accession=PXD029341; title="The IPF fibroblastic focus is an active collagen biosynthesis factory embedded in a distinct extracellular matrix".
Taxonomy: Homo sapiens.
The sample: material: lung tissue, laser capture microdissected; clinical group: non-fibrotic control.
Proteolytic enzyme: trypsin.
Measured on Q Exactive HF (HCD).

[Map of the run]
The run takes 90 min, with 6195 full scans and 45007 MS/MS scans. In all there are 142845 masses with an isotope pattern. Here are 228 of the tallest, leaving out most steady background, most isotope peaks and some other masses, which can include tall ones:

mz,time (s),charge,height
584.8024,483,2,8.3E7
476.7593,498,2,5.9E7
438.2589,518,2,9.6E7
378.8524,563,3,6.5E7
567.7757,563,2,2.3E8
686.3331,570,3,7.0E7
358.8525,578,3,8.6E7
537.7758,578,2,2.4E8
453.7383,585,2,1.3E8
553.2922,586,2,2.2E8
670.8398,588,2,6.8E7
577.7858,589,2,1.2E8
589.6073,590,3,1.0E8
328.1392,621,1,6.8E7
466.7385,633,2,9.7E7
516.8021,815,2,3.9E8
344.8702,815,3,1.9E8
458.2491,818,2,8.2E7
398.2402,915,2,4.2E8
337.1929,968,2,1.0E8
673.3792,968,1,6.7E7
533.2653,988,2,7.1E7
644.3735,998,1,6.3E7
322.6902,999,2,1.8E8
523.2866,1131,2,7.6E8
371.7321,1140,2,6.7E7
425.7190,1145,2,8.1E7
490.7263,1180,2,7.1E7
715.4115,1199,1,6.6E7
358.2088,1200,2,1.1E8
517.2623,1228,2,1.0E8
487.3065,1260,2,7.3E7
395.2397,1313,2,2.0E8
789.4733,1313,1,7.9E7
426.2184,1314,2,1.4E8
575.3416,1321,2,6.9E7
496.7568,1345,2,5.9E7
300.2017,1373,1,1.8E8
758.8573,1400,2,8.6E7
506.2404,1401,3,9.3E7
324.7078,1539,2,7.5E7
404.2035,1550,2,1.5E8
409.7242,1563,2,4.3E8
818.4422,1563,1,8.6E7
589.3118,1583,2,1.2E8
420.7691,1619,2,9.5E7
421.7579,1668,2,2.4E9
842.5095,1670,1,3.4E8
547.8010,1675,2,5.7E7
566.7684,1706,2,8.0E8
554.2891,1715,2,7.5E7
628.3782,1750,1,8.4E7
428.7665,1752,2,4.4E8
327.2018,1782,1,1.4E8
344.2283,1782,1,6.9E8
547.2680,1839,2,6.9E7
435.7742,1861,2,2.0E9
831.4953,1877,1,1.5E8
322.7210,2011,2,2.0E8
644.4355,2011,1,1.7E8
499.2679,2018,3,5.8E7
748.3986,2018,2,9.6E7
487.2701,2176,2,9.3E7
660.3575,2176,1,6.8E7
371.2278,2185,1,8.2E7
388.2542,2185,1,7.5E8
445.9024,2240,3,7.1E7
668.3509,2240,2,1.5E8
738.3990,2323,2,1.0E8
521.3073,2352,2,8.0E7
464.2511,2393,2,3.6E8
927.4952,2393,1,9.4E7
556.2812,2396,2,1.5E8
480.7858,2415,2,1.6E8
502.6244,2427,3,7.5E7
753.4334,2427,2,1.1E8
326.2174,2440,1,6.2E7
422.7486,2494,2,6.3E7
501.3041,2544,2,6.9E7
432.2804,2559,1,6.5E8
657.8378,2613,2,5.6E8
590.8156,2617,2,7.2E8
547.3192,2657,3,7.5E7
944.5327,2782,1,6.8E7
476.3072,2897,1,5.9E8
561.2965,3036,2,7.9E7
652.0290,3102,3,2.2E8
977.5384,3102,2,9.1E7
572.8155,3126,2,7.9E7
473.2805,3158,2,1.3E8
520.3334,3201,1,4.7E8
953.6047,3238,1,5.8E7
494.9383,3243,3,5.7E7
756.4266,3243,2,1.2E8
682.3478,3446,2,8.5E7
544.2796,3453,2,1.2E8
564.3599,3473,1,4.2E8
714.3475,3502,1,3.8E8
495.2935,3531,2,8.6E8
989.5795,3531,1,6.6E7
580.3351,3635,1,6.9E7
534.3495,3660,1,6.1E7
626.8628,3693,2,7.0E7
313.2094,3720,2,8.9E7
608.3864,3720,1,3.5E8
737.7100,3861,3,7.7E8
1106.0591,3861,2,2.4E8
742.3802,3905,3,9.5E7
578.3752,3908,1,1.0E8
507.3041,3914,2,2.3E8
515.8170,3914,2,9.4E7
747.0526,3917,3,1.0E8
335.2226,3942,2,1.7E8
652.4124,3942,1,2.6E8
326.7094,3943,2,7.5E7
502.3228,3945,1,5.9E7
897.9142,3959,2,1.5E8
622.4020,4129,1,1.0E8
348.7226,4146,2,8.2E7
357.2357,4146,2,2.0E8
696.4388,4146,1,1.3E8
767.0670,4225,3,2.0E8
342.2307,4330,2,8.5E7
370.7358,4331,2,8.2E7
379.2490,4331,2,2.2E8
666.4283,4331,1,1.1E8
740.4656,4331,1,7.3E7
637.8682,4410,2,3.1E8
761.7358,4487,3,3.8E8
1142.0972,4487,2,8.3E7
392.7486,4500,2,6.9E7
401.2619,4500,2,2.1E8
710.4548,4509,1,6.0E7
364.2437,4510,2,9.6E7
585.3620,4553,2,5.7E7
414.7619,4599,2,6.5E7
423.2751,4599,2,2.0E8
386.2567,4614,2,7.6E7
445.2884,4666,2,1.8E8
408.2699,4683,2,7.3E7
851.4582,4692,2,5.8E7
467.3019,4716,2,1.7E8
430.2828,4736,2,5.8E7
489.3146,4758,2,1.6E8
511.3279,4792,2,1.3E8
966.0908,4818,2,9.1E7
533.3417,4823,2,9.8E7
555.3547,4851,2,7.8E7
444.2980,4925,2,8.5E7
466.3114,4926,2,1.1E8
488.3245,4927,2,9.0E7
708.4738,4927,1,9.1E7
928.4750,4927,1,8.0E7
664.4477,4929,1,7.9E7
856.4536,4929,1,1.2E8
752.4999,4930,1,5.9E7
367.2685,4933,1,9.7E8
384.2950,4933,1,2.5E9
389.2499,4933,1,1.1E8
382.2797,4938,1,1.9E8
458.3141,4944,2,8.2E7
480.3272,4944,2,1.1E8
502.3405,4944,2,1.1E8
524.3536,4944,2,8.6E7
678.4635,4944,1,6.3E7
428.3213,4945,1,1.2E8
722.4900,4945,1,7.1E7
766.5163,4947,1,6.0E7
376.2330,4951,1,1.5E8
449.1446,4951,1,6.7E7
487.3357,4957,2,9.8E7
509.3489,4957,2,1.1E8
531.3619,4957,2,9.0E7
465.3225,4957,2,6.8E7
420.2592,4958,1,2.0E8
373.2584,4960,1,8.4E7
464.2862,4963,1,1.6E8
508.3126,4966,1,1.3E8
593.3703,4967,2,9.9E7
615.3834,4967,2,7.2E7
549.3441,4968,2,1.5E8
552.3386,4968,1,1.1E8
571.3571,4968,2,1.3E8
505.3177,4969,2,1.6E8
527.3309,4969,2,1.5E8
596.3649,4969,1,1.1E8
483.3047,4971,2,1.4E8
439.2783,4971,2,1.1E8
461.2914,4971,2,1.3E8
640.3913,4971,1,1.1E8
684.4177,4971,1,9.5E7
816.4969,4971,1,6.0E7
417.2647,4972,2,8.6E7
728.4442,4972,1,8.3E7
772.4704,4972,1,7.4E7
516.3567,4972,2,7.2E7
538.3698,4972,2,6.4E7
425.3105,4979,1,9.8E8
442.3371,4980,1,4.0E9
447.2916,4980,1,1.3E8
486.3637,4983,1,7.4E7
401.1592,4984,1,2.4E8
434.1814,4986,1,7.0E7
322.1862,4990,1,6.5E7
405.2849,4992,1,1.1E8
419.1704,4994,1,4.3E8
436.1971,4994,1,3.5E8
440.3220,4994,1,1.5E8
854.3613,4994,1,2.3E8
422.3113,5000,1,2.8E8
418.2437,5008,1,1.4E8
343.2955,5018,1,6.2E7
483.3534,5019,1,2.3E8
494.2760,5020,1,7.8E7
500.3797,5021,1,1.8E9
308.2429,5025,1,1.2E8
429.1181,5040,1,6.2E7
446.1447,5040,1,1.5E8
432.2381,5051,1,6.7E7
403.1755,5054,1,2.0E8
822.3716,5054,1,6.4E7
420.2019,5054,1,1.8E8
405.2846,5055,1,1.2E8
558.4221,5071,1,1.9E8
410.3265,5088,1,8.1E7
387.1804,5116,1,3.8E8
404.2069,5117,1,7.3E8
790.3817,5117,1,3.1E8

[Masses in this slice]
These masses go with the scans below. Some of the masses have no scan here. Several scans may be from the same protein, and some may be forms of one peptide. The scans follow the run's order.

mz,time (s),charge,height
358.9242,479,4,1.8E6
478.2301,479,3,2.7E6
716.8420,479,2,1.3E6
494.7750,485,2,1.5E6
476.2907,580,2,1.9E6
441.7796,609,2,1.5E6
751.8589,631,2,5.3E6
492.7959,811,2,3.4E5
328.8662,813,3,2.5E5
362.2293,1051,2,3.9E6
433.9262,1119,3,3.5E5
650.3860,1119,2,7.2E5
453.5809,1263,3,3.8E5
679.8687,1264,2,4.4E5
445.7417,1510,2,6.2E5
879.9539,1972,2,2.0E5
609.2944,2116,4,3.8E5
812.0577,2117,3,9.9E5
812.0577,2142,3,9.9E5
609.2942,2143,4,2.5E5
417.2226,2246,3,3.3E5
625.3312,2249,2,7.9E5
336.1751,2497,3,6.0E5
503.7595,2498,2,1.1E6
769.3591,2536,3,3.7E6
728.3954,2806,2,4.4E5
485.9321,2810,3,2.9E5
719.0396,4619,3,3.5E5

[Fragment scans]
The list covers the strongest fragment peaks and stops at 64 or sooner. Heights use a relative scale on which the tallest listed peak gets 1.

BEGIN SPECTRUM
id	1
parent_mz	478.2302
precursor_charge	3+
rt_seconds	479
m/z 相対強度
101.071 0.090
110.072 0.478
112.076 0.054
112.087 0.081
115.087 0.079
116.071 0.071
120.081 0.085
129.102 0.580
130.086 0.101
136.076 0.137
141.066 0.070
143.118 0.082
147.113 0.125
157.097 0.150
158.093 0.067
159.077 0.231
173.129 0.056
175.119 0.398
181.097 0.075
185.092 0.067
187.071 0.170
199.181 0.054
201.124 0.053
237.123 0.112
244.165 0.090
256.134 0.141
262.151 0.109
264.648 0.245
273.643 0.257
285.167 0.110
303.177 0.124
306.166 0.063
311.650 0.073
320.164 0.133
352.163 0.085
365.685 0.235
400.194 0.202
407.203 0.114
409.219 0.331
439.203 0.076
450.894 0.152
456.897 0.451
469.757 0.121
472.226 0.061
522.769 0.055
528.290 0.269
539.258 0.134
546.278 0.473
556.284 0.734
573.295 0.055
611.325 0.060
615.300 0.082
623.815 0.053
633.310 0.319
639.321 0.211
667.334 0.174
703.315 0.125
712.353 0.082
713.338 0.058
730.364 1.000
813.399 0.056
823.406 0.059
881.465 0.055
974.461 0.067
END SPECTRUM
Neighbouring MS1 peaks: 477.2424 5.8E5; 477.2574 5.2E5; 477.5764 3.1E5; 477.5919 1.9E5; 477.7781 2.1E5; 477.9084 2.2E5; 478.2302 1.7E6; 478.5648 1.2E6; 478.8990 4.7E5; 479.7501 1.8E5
Fragment assignments:
175.119 → y1+ +R
262.151 → y2+ +S
409.219 → y3+ +F
546.278 → y4+ +H
273.643 → y4++
633.310 → y5+ +S
730.364 → y6+ +P
365.685 → y6++
439.203 → y7++ +M[+15.9949]
285.167 → b2+ +QR
400.194 → b3+ +N[+0.9840]
556.284 → b5+ +GV
703.315 → b6+ +M[+15.9949]
352.163 → b6++
158.093 → y1-NH3+
615.300 → y5-H2O+
712.353 → y6-H2O+
713.338 → y6-NH3+
813.399 → y7-CH4SO+
407.203 → y7-CH4SO++
539.258 → b5-NH3+
639.321 → b6-CH4SO+
823.406 → b8-CH4SO+
101.071 → a1+
528.290 → a5+
456.897 → p-CH4SO+++
472.226 → p-H2O+++
129.102 → GV-CO internal
157.097 → GV internal
185.092 → PS internal
110.072 → imm(H)
112.087 → imm(R-NH3)
120.081 → imm(F)
Potential peptides:
* QRN[+0.9840]GVM[+15.9949]PSHFSR 98%
Source protein: Small ribosomal subunit protein eS19 (RPS19, P39019)

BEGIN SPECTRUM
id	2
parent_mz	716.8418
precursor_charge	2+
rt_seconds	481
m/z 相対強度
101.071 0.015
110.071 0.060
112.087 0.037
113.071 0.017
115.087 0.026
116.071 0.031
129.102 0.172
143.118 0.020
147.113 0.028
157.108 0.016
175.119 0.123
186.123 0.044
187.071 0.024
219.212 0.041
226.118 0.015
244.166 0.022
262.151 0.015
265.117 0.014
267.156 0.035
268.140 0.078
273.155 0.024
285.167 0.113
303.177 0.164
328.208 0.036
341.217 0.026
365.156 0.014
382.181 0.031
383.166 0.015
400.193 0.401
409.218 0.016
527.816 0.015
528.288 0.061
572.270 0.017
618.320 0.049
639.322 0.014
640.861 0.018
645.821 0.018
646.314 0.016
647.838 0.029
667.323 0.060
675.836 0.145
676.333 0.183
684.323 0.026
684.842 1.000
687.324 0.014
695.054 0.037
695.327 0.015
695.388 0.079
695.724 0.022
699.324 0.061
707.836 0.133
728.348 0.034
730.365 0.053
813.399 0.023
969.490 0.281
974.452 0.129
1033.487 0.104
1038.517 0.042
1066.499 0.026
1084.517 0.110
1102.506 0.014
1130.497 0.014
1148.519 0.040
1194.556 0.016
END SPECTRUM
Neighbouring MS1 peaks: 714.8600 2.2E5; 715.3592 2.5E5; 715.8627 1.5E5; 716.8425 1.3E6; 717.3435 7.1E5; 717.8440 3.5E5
The same neutral mass as scan 1, at another charge and at about the same time. Shared peaks include scan 1's b2+, b3+, y1+, y2+, y3+ and y6+.
Fragment assignments:
175.119 → y1+ +R
262.151 → y2+ +S
409.218 → y3+ +F
730.365 → y6+ +PSH
1033.487 → y9+ +GVM[+15.9949]
1148.519 → y10+ +N[+0.9840]
285.167 → b2+ +QR
400.193 → b3+ +N[+0.9840]
157.108 → y1-H2O+
813.399 → y7-CH4SO+
969.490 → y9-CH4SO+
1084.517 → y10-CH4SO+
1130.497 → y10-H2O+
267.156 → b2-H2O+
268.140 → b2-NH3+
382.181 → b3-H2O+
383.166 → b3-NH3+
639.322 → b6-CH4SO+
1194.556 → b11-CH4SO+
101.071 → a1+
684.842 → p-CH4SO++
707.836 → p-H2O++
110.071 → imm(H)
112.087 → imm(R-NH3)
Potential peptides:
* QRN[+0.9840]GVM[+15.9949]PSHFSR 90%
* QRN[+0.9840]GVMP[+15.9949]SHFSR 5%
Source protein: Small ribosomal subunit protein eS19 (RPS19, P39019)

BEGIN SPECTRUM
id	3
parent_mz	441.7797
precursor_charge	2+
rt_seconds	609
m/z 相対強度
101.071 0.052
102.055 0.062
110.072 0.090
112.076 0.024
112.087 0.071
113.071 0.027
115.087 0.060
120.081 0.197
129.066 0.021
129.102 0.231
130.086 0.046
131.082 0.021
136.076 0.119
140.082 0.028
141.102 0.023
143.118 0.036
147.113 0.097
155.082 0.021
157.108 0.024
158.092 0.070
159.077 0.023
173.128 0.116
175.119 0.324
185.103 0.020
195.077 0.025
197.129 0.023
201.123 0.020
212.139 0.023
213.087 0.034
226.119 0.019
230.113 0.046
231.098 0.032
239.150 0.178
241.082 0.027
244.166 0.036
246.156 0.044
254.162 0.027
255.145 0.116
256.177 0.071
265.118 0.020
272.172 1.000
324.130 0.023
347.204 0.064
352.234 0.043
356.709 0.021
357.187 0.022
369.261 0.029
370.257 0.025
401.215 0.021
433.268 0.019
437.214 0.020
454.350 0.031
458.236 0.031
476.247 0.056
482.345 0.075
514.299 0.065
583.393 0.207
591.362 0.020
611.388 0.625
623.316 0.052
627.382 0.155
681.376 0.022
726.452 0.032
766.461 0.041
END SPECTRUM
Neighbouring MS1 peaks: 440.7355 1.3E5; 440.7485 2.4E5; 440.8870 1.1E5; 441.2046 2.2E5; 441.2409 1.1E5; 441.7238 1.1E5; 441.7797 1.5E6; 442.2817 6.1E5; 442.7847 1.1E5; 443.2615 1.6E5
Fragment assignments:
175.119 → y1+ +R
272.172 → y2+ +P
401.215 → y3+ +E
514.299 → y4+ +I
627.382 → y5+ +I
256.177 → b2+ +VR
369.261 → b3+ +I
482.345 → b4+ +I
611.388 → b5+ +E
157.108 → y1-H2O+
158.092 → y1-NH3+
254.162 → y2-H2O+
255.145 → y2-NH3+
766.461 → y6-NH3+
239.150 → b2-NH3+
352.234 → b3-NH3+
454.350 → a4+
583.393 → a5+
433.268 → p-NH3++
102.055 → imm(E)
112.087 → imm(R-NH3)
Potential peptides:
* VRIIEPR 99%
Source protein: Coronin-1A (CORO1A, P31146)

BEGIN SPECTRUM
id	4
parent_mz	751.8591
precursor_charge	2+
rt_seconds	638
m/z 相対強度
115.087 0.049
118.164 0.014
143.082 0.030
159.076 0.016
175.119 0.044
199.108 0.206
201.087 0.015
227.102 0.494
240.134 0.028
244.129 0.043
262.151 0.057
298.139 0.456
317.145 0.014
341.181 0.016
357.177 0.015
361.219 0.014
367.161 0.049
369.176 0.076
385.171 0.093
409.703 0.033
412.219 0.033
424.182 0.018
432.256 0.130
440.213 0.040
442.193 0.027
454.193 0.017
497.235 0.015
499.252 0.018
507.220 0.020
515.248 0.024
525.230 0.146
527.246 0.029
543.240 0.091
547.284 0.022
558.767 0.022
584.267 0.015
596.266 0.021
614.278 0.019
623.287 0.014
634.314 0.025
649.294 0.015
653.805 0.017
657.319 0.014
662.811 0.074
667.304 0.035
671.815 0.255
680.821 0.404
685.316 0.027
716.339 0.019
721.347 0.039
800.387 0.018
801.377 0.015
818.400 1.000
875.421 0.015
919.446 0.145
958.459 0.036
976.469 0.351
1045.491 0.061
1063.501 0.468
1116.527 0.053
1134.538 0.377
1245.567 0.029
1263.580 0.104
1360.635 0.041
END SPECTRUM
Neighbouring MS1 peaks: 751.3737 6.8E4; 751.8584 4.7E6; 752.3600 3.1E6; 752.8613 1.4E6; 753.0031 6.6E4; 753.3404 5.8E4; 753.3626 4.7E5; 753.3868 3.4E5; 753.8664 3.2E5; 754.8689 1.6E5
Fragment assignments:
175.119 → y1+ +R
262.151 → y2+ +S
361.219 → y3+ +V
432.256 → y4+ +A
547.284 → y5+ +D
634.314 → y6+ +S
721.347 → y7+ +S
818.400 → y8+ +P
409.703 → y8++
919.446 → y9+ +T
976.469 → y10+ +G
1063.501 → y11+ +S
1134.538 → y12+ +A
1263.580 → y13+ +E
1360.635 → y14+ +P
680.821 → y14++
716.339 → y15++ +A
143.082 → b2+ +AA
240.134 → b3+ +P
369.176 → b4+ +E
440.213 → b5+ +A
527.246 → b6+ +S
584.267 → b7+ +G
685.316 → b8+ +T
800.387 → y8-H2O+
801.377 → y8-NH3+
958.459 → y10-H2O+
1045.491 → y11-H2O+
1116.527 → y12-H2O+
558.767 → y12-H2O++
1245.567 → y13-H2O+
623.287 → y13-H2O++
671.815 → y14-H2O++
667.304 → b8-H2O+
115.087 → a2+
341.181 → a4+
412.219 → a5+
499.252 → a6+
657.319 → a8+
159.076 → AS internal
199.108 → TP internal
201.087 → EA internal
227.102 → PE internal
298.139 → APE internal
317.145 → ASGT internal
385.171 → PEAS internal
442.193 → PEASG internal
543.240 → PEASGT internal
Potential peptides:
* AAPEASGTPSSDAVSR 99%
Source protein: Coronin-1A (CORO1A, P31146)

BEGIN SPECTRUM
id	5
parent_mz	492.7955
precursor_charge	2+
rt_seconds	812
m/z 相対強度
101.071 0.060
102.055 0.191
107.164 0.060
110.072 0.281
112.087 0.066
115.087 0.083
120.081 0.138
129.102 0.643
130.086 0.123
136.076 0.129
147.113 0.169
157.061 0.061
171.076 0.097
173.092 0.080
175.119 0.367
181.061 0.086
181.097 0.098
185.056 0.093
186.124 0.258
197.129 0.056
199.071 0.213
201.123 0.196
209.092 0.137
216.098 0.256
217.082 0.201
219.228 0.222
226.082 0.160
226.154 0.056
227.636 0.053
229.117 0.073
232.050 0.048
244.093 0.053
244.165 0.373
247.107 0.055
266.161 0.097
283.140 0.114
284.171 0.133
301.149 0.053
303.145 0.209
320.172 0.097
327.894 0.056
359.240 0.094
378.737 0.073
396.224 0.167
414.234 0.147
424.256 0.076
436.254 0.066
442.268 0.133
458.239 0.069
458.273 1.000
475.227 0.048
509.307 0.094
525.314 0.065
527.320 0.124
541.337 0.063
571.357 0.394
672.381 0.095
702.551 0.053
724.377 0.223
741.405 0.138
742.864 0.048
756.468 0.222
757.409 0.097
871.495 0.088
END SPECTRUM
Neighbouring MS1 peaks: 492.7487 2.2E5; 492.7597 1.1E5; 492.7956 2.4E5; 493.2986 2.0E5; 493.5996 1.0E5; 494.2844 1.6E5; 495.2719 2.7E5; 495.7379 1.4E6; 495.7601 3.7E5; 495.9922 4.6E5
Fragment assignments:
175.119 → y1+ +R
458.273 → y4+ +PVS
571.357 → y5+ +I
756.468 → y7+ +GK
378.737 → y7++
871.495 → y8+ +D
436.254 → y8++
229.117 → b2+ +LD
414.234 → b4+ +GK
527.320 → b5+ +I
396.224 → b4-H2O+
509.307 → b5-H2O+
201.123 → a2+
301.149 → DGK internal
112.087 → imm(R-NH3)
Potential peptides:
* LDGKIPVSR 98%
Source protein: HLA class II histocompatibility antigen, DM alpha chain (HLA-DMA, P28067)

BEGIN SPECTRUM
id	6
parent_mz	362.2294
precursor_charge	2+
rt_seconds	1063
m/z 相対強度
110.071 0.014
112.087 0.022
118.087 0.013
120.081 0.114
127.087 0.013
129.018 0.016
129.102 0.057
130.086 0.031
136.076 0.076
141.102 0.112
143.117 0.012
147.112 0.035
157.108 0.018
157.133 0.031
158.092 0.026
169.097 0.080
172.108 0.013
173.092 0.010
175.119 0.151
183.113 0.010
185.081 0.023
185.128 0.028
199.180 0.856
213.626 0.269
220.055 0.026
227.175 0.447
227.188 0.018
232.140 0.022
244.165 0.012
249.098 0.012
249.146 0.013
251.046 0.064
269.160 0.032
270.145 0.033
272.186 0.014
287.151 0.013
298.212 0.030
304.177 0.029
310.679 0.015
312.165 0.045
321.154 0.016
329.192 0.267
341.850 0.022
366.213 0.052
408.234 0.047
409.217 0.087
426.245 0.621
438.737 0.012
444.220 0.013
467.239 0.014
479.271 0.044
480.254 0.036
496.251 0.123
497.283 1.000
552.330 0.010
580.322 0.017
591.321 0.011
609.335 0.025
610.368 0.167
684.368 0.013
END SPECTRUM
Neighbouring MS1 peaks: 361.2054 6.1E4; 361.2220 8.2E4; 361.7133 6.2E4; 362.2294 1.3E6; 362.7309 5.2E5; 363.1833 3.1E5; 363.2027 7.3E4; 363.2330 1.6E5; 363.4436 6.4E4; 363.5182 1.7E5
Fragment assignments:
175.119 → y1+ +R
232.140 → y2+ +G
329.192 → y3+ +P
426.245 → y4+ +P
213.626 → y4++
497.283 → y5+ +A
249.146 → y5++
610.368 → y6+ +L
227.175 → b2+ +LL
298.212 → b3+ +A
157.108 → y1-H2O+
158.092 → y1-NH3+
312.165 → y3-NH3+
408.234 → y4-H2O+
409.217 → y4-NH3+
480.254 → y5-NH3+
199.180 → a2+
141.102 → AP-CO internal
157.133 → LA-CO internal
169.097 → AP internal
185.128 → LA internal
112.087 → imm(R-NH3)
Potential peptides:
* LLAPPGR 99%
Source protein: Lysophosphatidylcholine acyltransferase 1 (LPCAT1, Q8NF37) (or a close relative)

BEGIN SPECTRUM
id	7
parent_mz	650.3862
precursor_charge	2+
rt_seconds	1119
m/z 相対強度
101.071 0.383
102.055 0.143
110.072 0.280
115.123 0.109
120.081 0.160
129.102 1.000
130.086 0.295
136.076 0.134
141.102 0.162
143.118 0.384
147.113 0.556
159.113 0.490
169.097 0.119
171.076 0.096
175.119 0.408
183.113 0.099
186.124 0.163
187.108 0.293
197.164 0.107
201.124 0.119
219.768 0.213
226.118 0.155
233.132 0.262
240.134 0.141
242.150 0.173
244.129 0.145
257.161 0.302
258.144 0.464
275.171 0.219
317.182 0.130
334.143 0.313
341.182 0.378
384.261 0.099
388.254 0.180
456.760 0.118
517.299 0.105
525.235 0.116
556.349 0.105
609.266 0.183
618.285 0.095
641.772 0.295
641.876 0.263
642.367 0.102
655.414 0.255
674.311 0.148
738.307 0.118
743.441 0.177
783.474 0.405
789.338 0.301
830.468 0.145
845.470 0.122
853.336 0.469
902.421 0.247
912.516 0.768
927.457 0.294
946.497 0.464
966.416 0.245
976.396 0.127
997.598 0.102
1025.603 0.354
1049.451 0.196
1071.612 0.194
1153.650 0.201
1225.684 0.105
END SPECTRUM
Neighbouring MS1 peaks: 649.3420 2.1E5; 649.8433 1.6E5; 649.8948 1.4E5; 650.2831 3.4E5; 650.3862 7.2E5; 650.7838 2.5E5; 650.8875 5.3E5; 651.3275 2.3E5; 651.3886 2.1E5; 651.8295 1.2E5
Fragment assignments:
147.113 → y1+ +K
275.171 → y2+ +Q
388.254 → y3+ +L
517.299 → y4+ +E
845.470 → y7+ +TVQ
384.261 → b3+ +K[+14.0157]LQ
556.349 → b5+ +AT
655.414 → b6+ +V
783.474 → b7+ +Q
912.516 → b8+ +E
456.760 → b8++
1025.603 → b9+ +L
1153.650 → b10+ +Q
129.102 → y1-H2O+
130.086 → y1-NH3+
257.161 → y2-H2O+
258.144 → y2-NH3+
115.123 → a1+
641.876 → p-NH3++
101.071 → imm(Q)
102.055 → imm(E)
Potential peptides:
* K[+14.0157]LQATVQELQK 90%
Source protein: Coronin-1A (CORO1A, P31146)

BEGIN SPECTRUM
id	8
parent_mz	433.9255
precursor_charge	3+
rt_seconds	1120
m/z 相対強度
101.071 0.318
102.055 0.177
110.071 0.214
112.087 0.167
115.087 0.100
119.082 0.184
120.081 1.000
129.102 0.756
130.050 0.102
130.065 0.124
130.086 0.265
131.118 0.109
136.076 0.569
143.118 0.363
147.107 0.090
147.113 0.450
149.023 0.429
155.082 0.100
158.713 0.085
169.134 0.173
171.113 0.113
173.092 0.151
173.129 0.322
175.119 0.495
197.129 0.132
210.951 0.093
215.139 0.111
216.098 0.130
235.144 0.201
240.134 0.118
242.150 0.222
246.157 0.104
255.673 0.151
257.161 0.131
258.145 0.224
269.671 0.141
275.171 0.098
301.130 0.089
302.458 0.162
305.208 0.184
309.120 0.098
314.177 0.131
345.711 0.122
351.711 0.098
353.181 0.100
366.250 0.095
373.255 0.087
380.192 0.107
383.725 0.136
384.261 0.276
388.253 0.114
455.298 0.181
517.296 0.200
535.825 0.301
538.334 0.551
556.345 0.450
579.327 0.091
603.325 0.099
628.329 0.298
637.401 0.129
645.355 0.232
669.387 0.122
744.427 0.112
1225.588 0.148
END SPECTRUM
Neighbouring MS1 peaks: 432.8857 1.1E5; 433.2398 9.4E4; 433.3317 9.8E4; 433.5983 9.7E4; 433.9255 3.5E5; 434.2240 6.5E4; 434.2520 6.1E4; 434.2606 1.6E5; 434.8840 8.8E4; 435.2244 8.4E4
Same neutral mass as scan 7, in a different charge state and at about the same time. Recurring here: scan 7's b3+, b5+, y1+, y2+, y3+ and y4+.
Fragment assignments:
147.113 → y1+ +K
275.171 → y2+ +Q
388.253 → y3+ +L
517.296 → y4+ +E
645.355 → y5+ +Q
744.427 → y6+ +V
579.327 → y10++
384.261 → b3+ +K[+14.0157]LQ
455.298 → b4+ +A
556.345 → b5+ +T
129.102 → y1-H2O+
130.086 → y1-NH3+
257.161 → y2-H2O+
258.145 → y2-NH3+
628.329 → y5-NH3+
314.177 → y5-H2O++
366.250 → b3-H2O+
538.334 → b5-H2O+
269.671 → b5-H2O++
637.401 → b6-H2O+
383.725 → b7-NH3++
101.071 → imm(Q)
102.055 → imm(E)
Potential peptides:
* K[+14.0157]LQATVQELQK 90%
Source protein: Coronin-1A (CORO1A, P31146)

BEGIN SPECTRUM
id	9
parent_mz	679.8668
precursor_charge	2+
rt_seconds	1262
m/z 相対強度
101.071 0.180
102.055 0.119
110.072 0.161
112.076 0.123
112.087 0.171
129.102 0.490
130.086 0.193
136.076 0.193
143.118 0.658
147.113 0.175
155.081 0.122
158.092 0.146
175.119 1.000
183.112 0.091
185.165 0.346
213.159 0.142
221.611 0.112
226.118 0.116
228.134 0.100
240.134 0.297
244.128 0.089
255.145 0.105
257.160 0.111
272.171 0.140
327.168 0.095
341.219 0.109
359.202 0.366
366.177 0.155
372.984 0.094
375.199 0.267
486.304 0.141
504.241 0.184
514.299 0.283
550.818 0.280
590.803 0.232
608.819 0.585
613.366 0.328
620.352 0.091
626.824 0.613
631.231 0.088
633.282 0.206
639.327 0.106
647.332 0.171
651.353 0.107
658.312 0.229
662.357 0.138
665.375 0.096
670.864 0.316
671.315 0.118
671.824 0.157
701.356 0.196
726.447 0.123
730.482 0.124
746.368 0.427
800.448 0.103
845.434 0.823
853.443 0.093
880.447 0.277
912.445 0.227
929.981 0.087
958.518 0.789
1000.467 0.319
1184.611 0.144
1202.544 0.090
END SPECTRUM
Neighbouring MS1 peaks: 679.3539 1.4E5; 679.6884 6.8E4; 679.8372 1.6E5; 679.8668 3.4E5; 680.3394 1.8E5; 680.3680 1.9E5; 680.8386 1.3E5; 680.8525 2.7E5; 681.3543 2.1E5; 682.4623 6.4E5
Fragment assignments:
175.119 → y1+ +R
375.199 → y3+ +AE
504.241 → y4+ +E
633.282 → y5+ +E
746.368 → y6+ +I
845.434 → y7+ +V
958.518 → y8+ +L
550.818 → y9++ +K[+14.0157]
651.353 → y11++ +SN
514.299 → b5+
613.366 → b6+ +V
726.447 → b7+ +I
1184.611 → b11+
158.092 → y1-NH3+
486.304 → a5+
670.864 → p-H2O++
102.055 → imm(E)
112.087 → imm(R-NH3)
Potential peptides:
* GSNK[+14.0157]LVIEEAER 90%
Source protein: T-complex protein 1 subunit delta (CCT4, P50991)

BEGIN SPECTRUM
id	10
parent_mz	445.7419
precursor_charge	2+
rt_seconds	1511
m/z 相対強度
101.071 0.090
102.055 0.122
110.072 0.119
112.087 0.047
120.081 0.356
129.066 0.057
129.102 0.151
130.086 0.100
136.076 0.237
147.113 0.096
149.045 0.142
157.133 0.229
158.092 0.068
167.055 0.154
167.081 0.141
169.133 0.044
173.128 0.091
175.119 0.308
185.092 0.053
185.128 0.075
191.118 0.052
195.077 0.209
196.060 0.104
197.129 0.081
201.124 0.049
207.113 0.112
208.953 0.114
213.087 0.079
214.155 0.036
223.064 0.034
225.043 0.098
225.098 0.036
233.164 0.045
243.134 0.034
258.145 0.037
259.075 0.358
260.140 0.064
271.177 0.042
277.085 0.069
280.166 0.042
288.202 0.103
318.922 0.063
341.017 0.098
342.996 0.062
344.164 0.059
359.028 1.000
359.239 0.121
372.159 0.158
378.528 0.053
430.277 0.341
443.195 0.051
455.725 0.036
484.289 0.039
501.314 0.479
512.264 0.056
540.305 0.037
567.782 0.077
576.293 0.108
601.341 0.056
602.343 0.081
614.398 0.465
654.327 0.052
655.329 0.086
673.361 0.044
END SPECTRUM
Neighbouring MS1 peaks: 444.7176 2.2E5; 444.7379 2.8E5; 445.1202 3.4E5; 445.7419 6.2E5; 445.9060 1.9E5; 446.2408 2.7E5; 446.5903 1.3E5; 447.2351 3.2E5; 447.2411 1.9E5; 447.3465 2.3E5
Fragment assignments:
175.119 → y1+ +R
288.202 → y2+ +L
359.239 → y3+ +A
430.277 → y4+ +A
501.314 → y5+ +A
614.398 → y6+ +L
277.085 → b2+ +EM[+15.9949]
158.092 → y1-NH3+
271.177 → y2-NH3+
484.289 → y5-NH3+
213.087 → b2-CH4SO+
259.075 → b2-H2O+
372.159 → b3-H2O+
443.195 → b4-H2O+
102.055 → a1+
112.087 → imm(R-NH3)
Potential peptides:
* EM[+15.9949]LAAALR 99%
Source protein: Transcription elongation factor A protein 1 (TCEA1, P23193)

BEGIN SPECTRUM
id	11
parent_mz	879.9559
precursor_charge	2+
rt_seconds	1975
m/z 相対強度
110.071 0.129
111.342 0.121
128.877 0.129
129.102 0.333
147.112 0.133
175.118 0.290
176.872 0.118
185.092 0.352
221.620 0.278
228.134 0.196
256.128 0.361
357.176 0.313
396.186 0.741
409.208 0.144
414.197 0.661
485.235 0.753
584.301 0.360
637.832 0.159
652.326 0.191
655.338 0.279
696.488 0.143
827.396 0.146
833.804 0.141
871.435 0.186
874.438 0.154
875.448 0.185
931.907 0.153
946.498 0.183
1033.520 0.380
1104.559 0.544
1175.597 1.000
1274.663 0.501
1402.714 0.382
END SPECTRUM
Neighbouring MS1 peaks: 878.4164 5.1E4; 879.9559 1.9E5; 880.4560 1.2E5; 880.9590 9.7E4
Fragment assignments:
147.112 → y1+ +K
875.448 → y9+
946.498 → y10+ +A
1033.520 → y11+ +S
1104.559 → y12+ +A
1175.597 → y13+ +A
1274.663 → y14+ +V
637.832 → y14++
1402.714 → y16+ +GA
185.092 → b2+ +[+42.0106]-AA
256.128 → b3+ +A
357.176 → b4+ +T
414.197 → b5+ +G
485.235 → b6+ +A
584.301 → b7+ +V
655.338 → b8+ +A
129.102 → y1-H2O+
396.186 → b5-H2O+
228.134 → a3+
871.435 → p-NH3++
Potential peptides:
* [+42.0106]-AAATGAVAASAASGQAEGKK 99%
Source protein: SAFB-like transcription modulator (SLTM, Q9NWH9)

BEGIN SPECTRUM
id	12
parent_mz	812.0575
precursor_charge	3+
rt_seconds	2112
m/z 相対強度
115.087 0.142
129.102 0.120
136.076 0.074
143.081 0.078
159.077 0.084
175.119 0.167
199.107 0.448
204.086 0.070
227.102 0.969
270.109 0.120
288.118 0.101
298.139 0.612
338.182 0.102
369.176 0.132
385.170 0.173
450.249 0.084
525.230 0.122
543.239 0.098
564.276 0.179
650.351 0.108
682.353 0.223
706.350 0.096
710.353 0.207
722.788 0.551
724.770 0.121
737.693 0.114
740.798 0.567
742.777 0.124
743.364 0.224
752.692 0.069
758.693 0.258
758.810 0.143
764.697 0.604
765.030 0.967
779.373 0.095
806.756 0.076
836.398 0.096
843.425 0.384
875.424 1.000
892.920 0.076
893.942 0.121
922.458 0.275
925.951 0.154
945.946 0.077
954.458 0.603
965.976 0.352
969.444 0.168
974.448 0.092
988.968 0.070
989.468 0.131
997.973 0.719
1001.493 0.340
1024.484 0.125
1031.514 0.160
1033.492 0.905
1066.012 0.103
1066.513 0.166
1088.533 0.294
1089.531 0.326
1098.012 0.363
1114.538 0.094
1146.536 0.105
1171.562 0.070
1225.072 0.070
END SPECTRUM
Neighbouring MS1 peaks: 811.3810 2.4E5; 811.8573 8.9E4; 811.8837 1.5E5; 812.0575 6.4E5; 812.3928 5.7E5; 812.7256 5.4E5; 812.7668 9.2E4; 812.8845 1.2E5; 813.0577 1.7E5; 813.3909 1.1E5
Relative to scan 4, the neutral mass is about 931.45 Da heavier. The peaks in common include that scan's b2+ and b4+. Moved by the same mass, divided by the ion's charge: that scan's y8++ to 875.424 (y15++ here), y14++ to 1146.536 (y21++ here).
Fragment assignments:
450.249 → y3+ +M[+15.9949]RK
682.353 → y11++
875.424 → y15++
925.951 → y16++ +T
954.458 → y17++ +G
997.973 → y18++ +S
1033.492 → y19++ +A
1098.012 → y20++ +E
1146.536 → y21++ +P
764.697 → y21+++
143.081 → b2+ +AA
369.176 → b4+ +PE
129.102 → y1-H2O+
1089.531 → y8-NH3+
650.351 → y11-CH4SO++
843.425 → y15-CH4SO++
893.942 → y16-CH4SO++
922.458 → y17-CH4SO++
945.946 → y17-NH3++
965.976 → y18-CH4SO++
988.968 → y18-H2O++
989.468 → y18-NH3++
1001.493 → y19-CH4SO++
1024.484 → y19-H2O++
1066.012 → y20-CH4SO++
1114.538 → y21-CH4SO++
115.087 → a2+
270.109 → EAS-H2O internal
288.118 → EAS internal
298.139 → APE internal
385.170 → PEAS internal
543.239 → PEASGT internal
765.030 → y21+++ isotope
1066.513 → y20-CH4SO++ isotope
Potential peptides:
* AAPEASGTPSSDAVSRLEEEM[+15.9949]RK 90%
Source protein: Coronin-1A (CORO1A, P31146)

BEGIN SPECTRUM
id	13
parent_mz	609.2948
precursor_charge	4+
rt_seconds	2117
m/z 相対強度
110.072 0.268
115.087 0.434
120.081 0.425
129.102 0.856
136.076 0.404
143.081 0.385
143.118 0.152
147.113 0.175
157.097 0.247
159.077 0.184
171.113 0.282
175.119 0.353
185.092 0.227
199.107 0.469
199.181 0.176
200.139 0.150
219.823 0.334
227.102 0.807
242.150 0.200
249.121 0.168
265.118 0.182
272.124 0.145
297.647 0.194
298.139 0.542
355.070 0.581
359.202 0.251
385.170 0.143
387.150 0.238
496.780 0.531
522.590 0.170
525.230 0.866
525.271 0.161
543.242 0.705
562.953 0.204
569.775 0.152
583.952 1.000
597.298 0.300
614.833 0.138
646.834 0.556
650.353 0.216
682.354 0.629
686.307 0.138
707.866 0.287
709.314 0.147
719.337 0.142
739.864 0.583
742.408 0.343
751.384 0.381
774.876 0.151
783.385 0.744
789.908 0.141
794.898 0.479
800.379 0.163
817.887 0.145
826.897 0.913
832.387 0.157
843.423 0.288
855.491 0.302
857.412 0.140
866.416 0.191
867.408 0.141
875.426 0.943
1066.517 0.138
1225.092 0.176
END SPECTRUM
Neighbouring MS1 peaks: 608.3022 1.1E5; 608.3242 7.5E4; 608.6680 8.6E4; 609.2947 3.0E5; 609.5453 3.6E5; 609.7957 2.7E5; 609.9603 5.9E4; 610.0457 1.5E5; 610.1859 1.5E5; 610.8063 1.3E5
Same neutral mass as scan 12, at another charge and at about the same time. Shared peaks include scan 12's b2+, y11++ and y15++.
Fragment assignments:
147.113 → y1+ +K
597.298 → y9++
646.834 → y10++ +V
682.354 → y11++ +A
739.864 → y12++ +D
783.385 → y13++ +S
522.590 → y13+++
826.897 → y14++ +S
875.426 → y15++ +P
583.952 → y15+++
143.081 → b2+ +AA
129.102 → y1-H2O+
614.833 → y10-CH4SO++
650.353 → y11-CH4SO++
707.866 → y12-CH4SO++
751.384 → y13-CH4SO++
774.876 → y13-NH3++
794.898 → y14-CH4SO++
817.887 → y14-H2O++
843.423 → y15-CH4SO++
866.416 → y15-H2O++
115.087 → a2+
272.124 → PSS internal
298.139 → APE internal
385.170 → PEAS internal
387.150 → PSSD internal
543.242 → PEASGT internal
Potential peptides:
* AAPEASGTPSSDAVSRLEEEM[+15.9949]RK 90%
Source protein: Coronin-1A (CORO1A, P31146)

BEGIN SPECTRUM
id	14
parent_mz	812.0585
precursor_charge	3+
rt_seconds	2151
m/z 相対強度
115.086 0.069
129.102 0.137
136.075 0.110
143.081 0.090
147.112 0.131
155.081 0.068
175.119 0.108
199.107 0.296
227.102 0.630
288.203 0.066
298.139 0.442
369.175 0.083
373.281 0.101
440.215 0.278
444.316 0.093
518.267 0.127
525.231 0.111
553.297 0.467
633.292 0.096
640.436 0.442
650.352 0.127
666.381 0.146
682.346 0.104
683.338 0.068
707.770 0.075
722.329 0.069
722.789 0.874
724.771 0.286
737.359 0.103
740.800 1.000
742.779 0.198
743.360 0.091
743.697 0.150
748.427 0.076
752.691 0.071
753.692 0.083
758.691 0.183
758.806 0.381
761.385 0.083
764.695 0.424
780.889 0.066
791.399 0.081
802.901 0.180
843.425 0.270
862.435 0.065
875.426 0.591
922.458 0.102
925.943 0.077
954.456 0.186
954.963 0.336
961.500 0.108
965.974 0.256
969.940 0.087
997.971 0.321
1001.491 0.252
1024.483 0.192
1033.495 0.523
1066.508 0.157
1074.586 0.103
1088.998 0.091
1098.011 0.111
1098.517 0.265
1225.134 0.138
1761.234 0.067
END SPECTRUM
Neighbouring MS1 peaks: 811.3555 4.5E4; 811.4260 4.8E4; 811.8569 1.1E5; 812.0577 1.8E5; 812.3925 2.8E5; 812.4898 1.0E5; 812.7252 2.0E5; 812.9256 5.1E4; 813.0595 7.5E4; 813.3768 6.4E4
The same precursor as scan 12. Recurring here: that scan's y11++, y15++, y16++, y17++, y18++, y19++, y20++ and y21+++.
Fragment assignments:
147.112 → y1+ +K
682.346 → y11++
875.426 → y15++
925.943 → y16++ +T
954.456 → y17++ +G
997.971 → y18++ +S
1033.495 → y19++ +A
1098.011 → y20++ +E
764.695 → y21+++ +P
143.081 → b2+ +AA
369.175 → b4+ +PE
440.215 → b5+ +A
129.102 → y1-H2O+
650.352 → y11-CH4SO++
843.425 → y15-CH4SO++
922.458 → y17-CH4SO++
965.974 → y18-CH4SO++
1001.491 → y19-CH4SO++
1024.483 → y19-H2O++
1088.998 → y20-H2O++
115.086 → a2+
298.139 → APE internal
954.963 → y17++ isotope
1098.517 → y20++ isotope
Potential peptides:
* AAPEASGTPSSDAVSRLEEEM[+15.9949]RK 90%
Source protein: Coronin-1A (CORO1A, P31146)

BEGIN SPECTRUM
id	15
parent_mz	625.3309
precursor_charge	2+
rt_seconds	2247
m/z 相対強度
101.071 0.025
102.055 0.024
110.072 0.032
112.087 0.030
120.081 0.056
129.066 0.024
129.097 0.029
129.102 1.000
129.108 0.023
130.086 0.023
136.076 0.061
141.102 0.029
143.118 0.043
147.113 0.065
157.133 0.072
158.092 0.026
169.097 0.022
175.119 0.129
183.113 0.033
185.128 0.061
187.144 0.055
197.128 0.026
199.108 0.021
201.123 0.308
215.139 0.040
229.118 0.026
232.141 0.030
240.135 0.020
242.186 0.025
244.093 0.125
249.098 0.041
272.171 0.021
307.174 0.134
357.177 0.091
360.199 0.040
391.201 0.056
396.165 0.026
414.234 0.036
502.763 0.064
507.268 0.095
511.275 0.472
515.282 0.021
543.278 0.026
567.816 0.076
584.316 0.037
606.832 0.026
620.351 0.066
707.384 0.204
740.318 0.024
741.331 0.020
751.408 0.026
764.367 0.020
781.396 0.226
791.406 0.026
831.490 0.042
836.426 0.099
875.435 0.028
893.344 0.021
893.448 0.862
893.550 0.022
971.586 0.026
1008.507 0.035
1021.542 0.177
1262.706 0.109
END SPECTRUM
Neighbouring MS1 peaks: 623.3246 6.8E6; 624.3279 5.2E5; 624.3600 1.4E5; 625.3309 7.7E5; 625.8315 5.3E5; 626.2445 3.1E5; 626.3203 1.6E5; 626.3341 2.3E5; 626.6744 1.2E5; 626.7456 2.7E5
Fragment assignments:
175.119 → y1+ +R
232.141 → y2+ +G
360.199 → y3+ +Q
507.268 → y4+ +F
620.351 → y5+ +L
707.384 → y6+ +S
836.426 → y7+ +E
893.448 → y8+ +G
1021.542 → y9+ +K
511.275 → y9++
567.816 → y10++ +I
229.118 → b2+ +DI
414.234 → b4+ +KG
543.278 → b5+ +E
158.092 → y1-NH3+
875.435 → y8-H2O+
502.763 → y9-NH3++
201.123 → a2+
515.282 → a5+
242.186 → IK internal
101.071 → imm(Q)
102.055 → imm(E)
112.087 → imm(R-NH3)
120.081 → imm(F)
Potential peptides:
* DIKGESLFQGR 99%
Source protein: Tumor-associated calcium signal transducer 2 (TACSTD2, P09758)

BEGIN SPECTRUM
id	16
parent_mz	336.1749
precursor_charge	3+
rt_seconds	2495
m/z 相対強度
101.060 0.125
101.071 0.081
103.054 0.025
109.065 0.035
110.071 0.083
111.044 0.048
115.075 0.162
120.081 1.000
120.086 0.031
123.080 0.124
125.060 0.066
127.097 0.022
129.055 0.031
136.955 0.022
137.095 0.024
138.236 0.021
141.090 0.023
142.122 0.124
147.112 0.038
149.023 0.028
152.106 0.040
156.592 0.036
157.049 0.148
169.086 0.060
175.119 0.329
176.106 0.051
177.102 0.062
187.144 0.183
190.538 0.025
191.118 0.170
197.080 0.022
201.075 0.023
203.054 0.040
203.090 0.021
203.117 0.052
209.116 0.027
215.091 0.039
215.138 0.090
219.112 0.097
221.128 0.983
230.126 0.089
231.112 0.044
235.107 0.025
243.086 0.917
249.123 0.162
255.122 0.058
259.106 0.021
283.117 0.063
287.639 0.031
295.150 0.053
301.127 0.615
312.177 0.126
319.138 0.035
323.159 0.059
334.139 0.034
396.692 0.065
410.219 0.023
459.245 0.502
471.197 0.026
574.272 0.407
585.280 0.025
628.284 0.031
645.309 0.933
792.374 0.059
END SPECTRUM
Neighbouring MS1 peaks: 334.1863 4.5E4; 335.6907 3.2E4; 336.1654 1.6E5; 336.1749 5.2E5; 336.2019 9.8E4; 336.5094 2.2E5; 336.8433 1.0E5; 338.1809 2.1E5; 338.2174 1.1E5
Fragment assignments:
175.119 → y1+ +R
312.177 → y2+ +H
156.592 → y2++
459.245 → y3+ +F
230.126 → y3++
574.272 → y4+ +D
287.639 → y4++
645.309 → y5+ +A
323.159 → y5++
792.374 → y6+ +F
396.692 → y6++
215.138 → b2+ +IT
295.150 → y2-NH3+
628.284 → y5-NH3+
187.144 → a2+
191.118 → FA-CO internal
219.112 → FA internal
221.128 → TF-CO internal
231.112 → TF-H2O internal
249.123 → TF internal
334.139 → FAD internal
471.197 → ADFH internal
110.071 → imm(H)
120.081 → imm(F)
Potential peptides:
* ITFADFHR 99%
Source protein: Lysophosphatidylcholine acyltransferase 1 (LPCAT1, Q8NF37)

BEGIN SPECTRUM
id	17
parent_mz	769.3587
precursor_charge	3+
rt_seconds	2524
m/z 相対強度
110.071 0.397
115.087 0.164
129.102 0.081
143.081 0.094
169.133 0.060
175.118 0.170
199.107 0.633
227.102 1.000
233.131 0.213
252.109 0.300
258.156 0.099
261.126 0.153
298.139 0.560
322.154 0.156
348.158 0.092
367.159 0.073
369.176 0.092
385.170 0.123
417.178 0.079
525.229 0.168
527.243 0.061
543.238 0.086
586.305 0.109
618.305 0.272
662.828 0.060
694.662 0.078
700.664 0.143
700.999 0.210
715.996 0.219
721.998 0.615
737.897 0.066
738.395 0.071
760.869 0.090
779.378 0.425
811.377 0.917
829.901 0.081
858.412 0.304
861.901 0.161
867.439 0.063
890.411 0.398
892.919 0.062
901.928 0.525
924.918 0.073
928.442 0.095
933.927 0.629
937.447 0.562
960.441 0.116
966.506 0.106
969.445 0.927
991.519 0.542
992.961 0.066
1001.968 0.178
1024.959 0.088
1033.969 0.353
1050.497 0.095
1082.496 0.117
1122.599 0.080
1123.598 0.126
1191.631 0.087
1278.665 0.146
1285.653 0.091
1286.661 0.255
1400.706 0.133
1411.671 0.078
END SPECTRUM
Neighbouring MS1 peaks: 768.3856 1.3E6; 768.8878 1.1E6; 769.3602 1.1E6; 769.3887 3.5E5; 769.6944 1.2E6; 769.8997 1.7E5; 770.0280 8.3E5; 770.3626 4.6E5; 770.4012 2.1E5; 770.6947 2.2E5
Compared with scan 13, the neutral mass is about 128.10 Da lighter. The peaks in common include that scan's b2+. Moved by the same mass, divided by the ion's charge: scan 13's y11++ to 618.305 (y10++ here), y15++ to 811.377 (y14++ here).
Fragment assignments:
175.118 → y1+ +R
322.154 → y2+ +M[+15.9949]
618.305 → y10++
811.377 → y14++
861.901 → y15++ +T
890.411 → y16++ +G
933.927 → y17++ +S
969.445 → y18++ +A
1033.969 → y19++ +E
1082.496 → y20++ +P
721.998 → y20+++
143.081 → b2+ +AA
369.176 → b4+ +PE
527.243 → b6+ +AS
928.442 → b19++
992.961 → b20++ +E
258.156 → y2-CH4SO+
586.305 → y10-CH4SO++
779.378 → y14-CH4SO++
829.901 → y15-CH4SO++
858.412 → y16-CH4SO++
901.928 → y17-CH4SO++
924.918 → y17-H2O++
937.447 → y18-CH4SO++
1001.968 → y19-CH4SO++
1024.959 → y19-H2O++
1050.497 → y20-CH4SO++
115.087 → a2+
298.139 → APE internal
385.170 → PEAS internal
543.238 → PEASGT internal
Potential peptides:
* AAPEASGTPSSDAVSRLEEEM[+15.9949]R 99%
Source protein: Coronin-1A (CORO1A, P31146)

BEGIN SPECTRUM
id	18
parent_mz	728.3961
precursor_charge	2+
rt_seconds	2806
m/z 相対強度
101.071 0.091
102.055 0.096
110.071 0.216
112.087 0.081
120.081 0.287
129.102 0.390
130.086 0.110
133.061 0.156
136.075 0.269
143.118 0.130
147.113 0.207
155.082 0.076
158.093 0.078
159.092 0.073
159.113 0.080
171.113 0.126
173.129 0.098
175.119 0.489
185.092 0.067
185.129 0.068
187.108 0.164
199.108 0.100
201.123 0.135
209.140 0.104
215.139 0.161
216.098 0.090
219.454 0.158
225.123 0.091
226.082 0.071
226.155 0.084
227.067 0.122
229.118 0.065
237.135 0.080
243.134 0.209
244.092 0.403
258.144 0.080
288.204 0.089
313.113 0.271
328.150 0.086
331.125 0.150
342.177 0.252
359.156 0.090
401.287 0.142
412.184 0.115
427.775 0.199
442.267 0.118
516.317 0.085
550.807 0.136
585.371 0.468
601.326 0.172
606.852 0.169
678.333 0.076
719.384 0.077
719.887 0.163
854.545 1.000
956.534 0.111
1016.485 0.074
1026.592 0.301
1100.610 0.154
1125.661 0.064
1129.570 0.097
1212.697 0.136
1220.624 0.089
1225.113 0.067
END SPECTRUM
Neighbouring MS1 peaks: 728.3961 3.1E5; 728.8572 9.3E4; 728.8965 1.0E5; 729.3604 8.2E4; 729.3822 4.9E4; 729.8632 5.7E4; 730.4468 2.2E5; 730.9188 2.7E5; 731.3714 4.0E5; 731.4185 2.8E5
Fragment assignments:
175.119 → y1+ +R
288.204 → y2+ +I
401.287 → y3+ +L
516.317 → y4+ +D
854.545 → y7+ +PKI
427.775 → y7++
1026.592 → y9+ +GD
1125.661 → y10+ +V
1212.697 → y11+ +S
606.852 → y11++
244.092 → b2+ +DQ
331.125 → b3+ +S
158.093 → y1-NH3+
226.082 → b2-H2O+
227.067 → b2-NH3+
313.113 → b3-H2O+
412.184 → b4-H2O+
216.098 → a2+
719.384 → p-H2O++
719.887 → p-NH3++
159.113 → SV-CO internal
187.108 → SV internal
201.123 → ID-CO internal
226.155 → PK internal
229.118 → ID internal
359.156 → SVGD internal
101.071 → imm(Q)
112.087 → imm(R-NH3)
Potential peptides:
* DQSVGDPKIDLIR 99%
Source protein: Lysosome membrane protein 2 (SCARB2, Q14108)

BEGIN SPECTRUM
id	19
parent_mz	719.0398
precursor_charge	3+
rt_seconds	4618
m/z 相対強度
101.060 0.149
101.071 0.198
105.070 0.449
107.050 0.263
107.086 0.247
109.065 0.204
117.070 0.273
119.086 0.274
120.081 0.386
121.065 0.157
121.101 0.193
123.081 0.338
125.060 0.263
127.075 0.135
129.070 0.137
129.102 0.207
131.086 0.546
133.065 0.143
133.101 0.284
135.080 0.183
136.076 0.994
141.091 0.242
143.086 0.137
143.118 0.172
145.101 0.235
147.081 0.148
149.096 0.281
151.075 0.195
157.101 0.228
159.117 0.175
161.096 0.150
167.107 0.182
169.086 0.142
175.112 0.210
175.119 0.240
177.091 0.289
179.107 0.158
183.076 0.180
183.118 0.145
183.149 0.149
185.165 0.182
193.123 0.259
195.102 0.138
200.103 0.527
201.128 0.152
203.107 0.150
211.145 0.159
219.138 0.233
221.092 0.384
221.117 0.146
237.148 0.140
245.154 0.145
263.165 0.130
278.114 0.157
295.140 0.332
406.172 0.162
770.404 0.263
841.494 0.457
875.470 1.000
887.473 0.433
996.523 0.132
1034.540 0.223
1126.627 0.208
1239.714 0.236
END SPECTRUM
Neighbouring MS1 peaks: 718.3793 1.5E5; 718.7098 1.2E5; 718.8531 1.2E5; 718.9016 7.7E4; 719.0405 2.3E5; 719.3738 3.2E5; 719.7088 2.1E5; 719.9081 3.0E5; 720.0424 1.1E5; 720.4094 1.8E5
Fragment assignments:
175.119 → y1+ +R
887.473 → y8+
1034.540 → y9+ +F
770.404 → y13++
875.470 → y15++ +PL
996.523 → y18++ +GGQ
221.092 → b2+ +YG
278.114 → b3+ +G
406.172 → b4+ +Q
101.071 → imm(Q)
120.081 → imm(F)
136.076 → imm(Y)
Potential peptides:
* YGGQPLFSEK[+14.0157]FPTLWSGAR 35%
* YGGQPLFSE[+14.0157]KFPTLWSGAR 5%
Source protein: Heterogeneous nuclear ribonucleoprotein U-like protein 2 (HNRNPUL2, Q1KMD3), if the peptide is right

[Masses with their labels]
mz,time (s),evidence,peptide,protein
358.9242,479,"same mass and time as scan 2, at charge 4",QRN[+0.9840]GVM[+15.9949]PSHFSR (site uncertain),RPS19
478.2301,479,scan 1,QRN[+0.9840]GVM[+15.9949]PSHFSR,RPS19
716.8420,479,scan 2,QRN[+0.9840]GVM[+15.9949]PSHFSR (site uncertain),RPS19
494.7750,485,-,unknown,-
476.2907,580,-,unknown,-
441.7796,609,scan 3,VRIIEPR,CORO1A
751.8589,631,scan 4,AAPEASGTPSSDAVSR,CORO1A
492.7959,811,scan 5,LDGKIPVSR,HLA-DMA
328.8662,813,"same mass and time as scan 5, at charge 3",LDGKIPVSR,HLA-DMA
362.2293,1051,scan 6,LLAPPGR,LPCAT1 (or a close relative)
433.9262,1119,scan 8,K[+14.0157]LQATVQELQK,CORO1A
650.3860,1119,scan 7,K[+14.0157]LQATVQELQK,CORO1A
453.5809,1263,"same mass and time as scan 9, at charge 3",GSNK[+14.0157]LVIEEAER,CCT4
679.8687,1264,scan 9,GSNK[+14.0157]LVIEEAER,CCT4
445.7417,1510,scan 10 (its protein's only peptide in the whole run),EM[+15.9949]LAAALR,TCEA1 (rests on one peptide)
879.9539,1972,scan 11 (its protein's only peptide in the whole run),[+42.0106]-AAATGAVAASAASGQAEGKK,SLTM (rests on one peptide)
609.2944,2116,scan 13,AAPEASGTPSSDAVSRLEEEM[+15.9949]RK,CORO1A
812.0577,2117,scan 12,AAPEASGTPSSDAVSRLEEEM[+15.9949]RK,CORO1A
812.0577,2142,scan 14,AAPEASGTPSSDAVSRLEEEM[+15.9949]RK,CORO1A
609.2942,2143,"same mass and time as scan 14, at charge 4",AAPEASGTPSSDAVSRLEEEM[+15.9949]RK,CORO1A
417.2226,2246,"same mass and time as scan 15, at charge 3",DIKGESLFQGR,TACSTD2
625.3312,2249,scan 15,DIKGESLFQGR,TACSTD2
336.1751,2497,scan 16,ITFADFHR,LPCAT1
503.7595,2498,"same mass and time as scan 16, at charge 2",ITFADFHR,LPCAT1
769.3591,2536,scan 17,AAPEASGTPSSDAVSRLEEEM[+15.9949]R,CORO1A
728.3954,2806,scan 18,DQSVGDPKIDLIR,SCARB2
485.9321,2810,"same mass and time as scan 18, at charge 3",DQSVGDPKIDLIR,SCARB2
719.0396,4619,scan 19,YGGQPLFSEK[+14.0157]FPTLWSGAR (only a guess),"HNRNPUL2, if the peptide is right"

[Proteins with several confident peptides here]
- Scans 3, 4, 7, 8, 12, 13, 14 and 17: 5 peptides of Coronin-1A (CORO1A, P31146). These scans cover residues 200-206 and 417-449 of its 461 residues.
- Scans 6 and 16: 2 peptides of Lysophosphatidylcholine acyltransferase 1 (LPCAT1, Q8NF37). These scans cover residues 23-29 and 471-478 of its 534 residues. 1 of the peptides could also come from a close relative.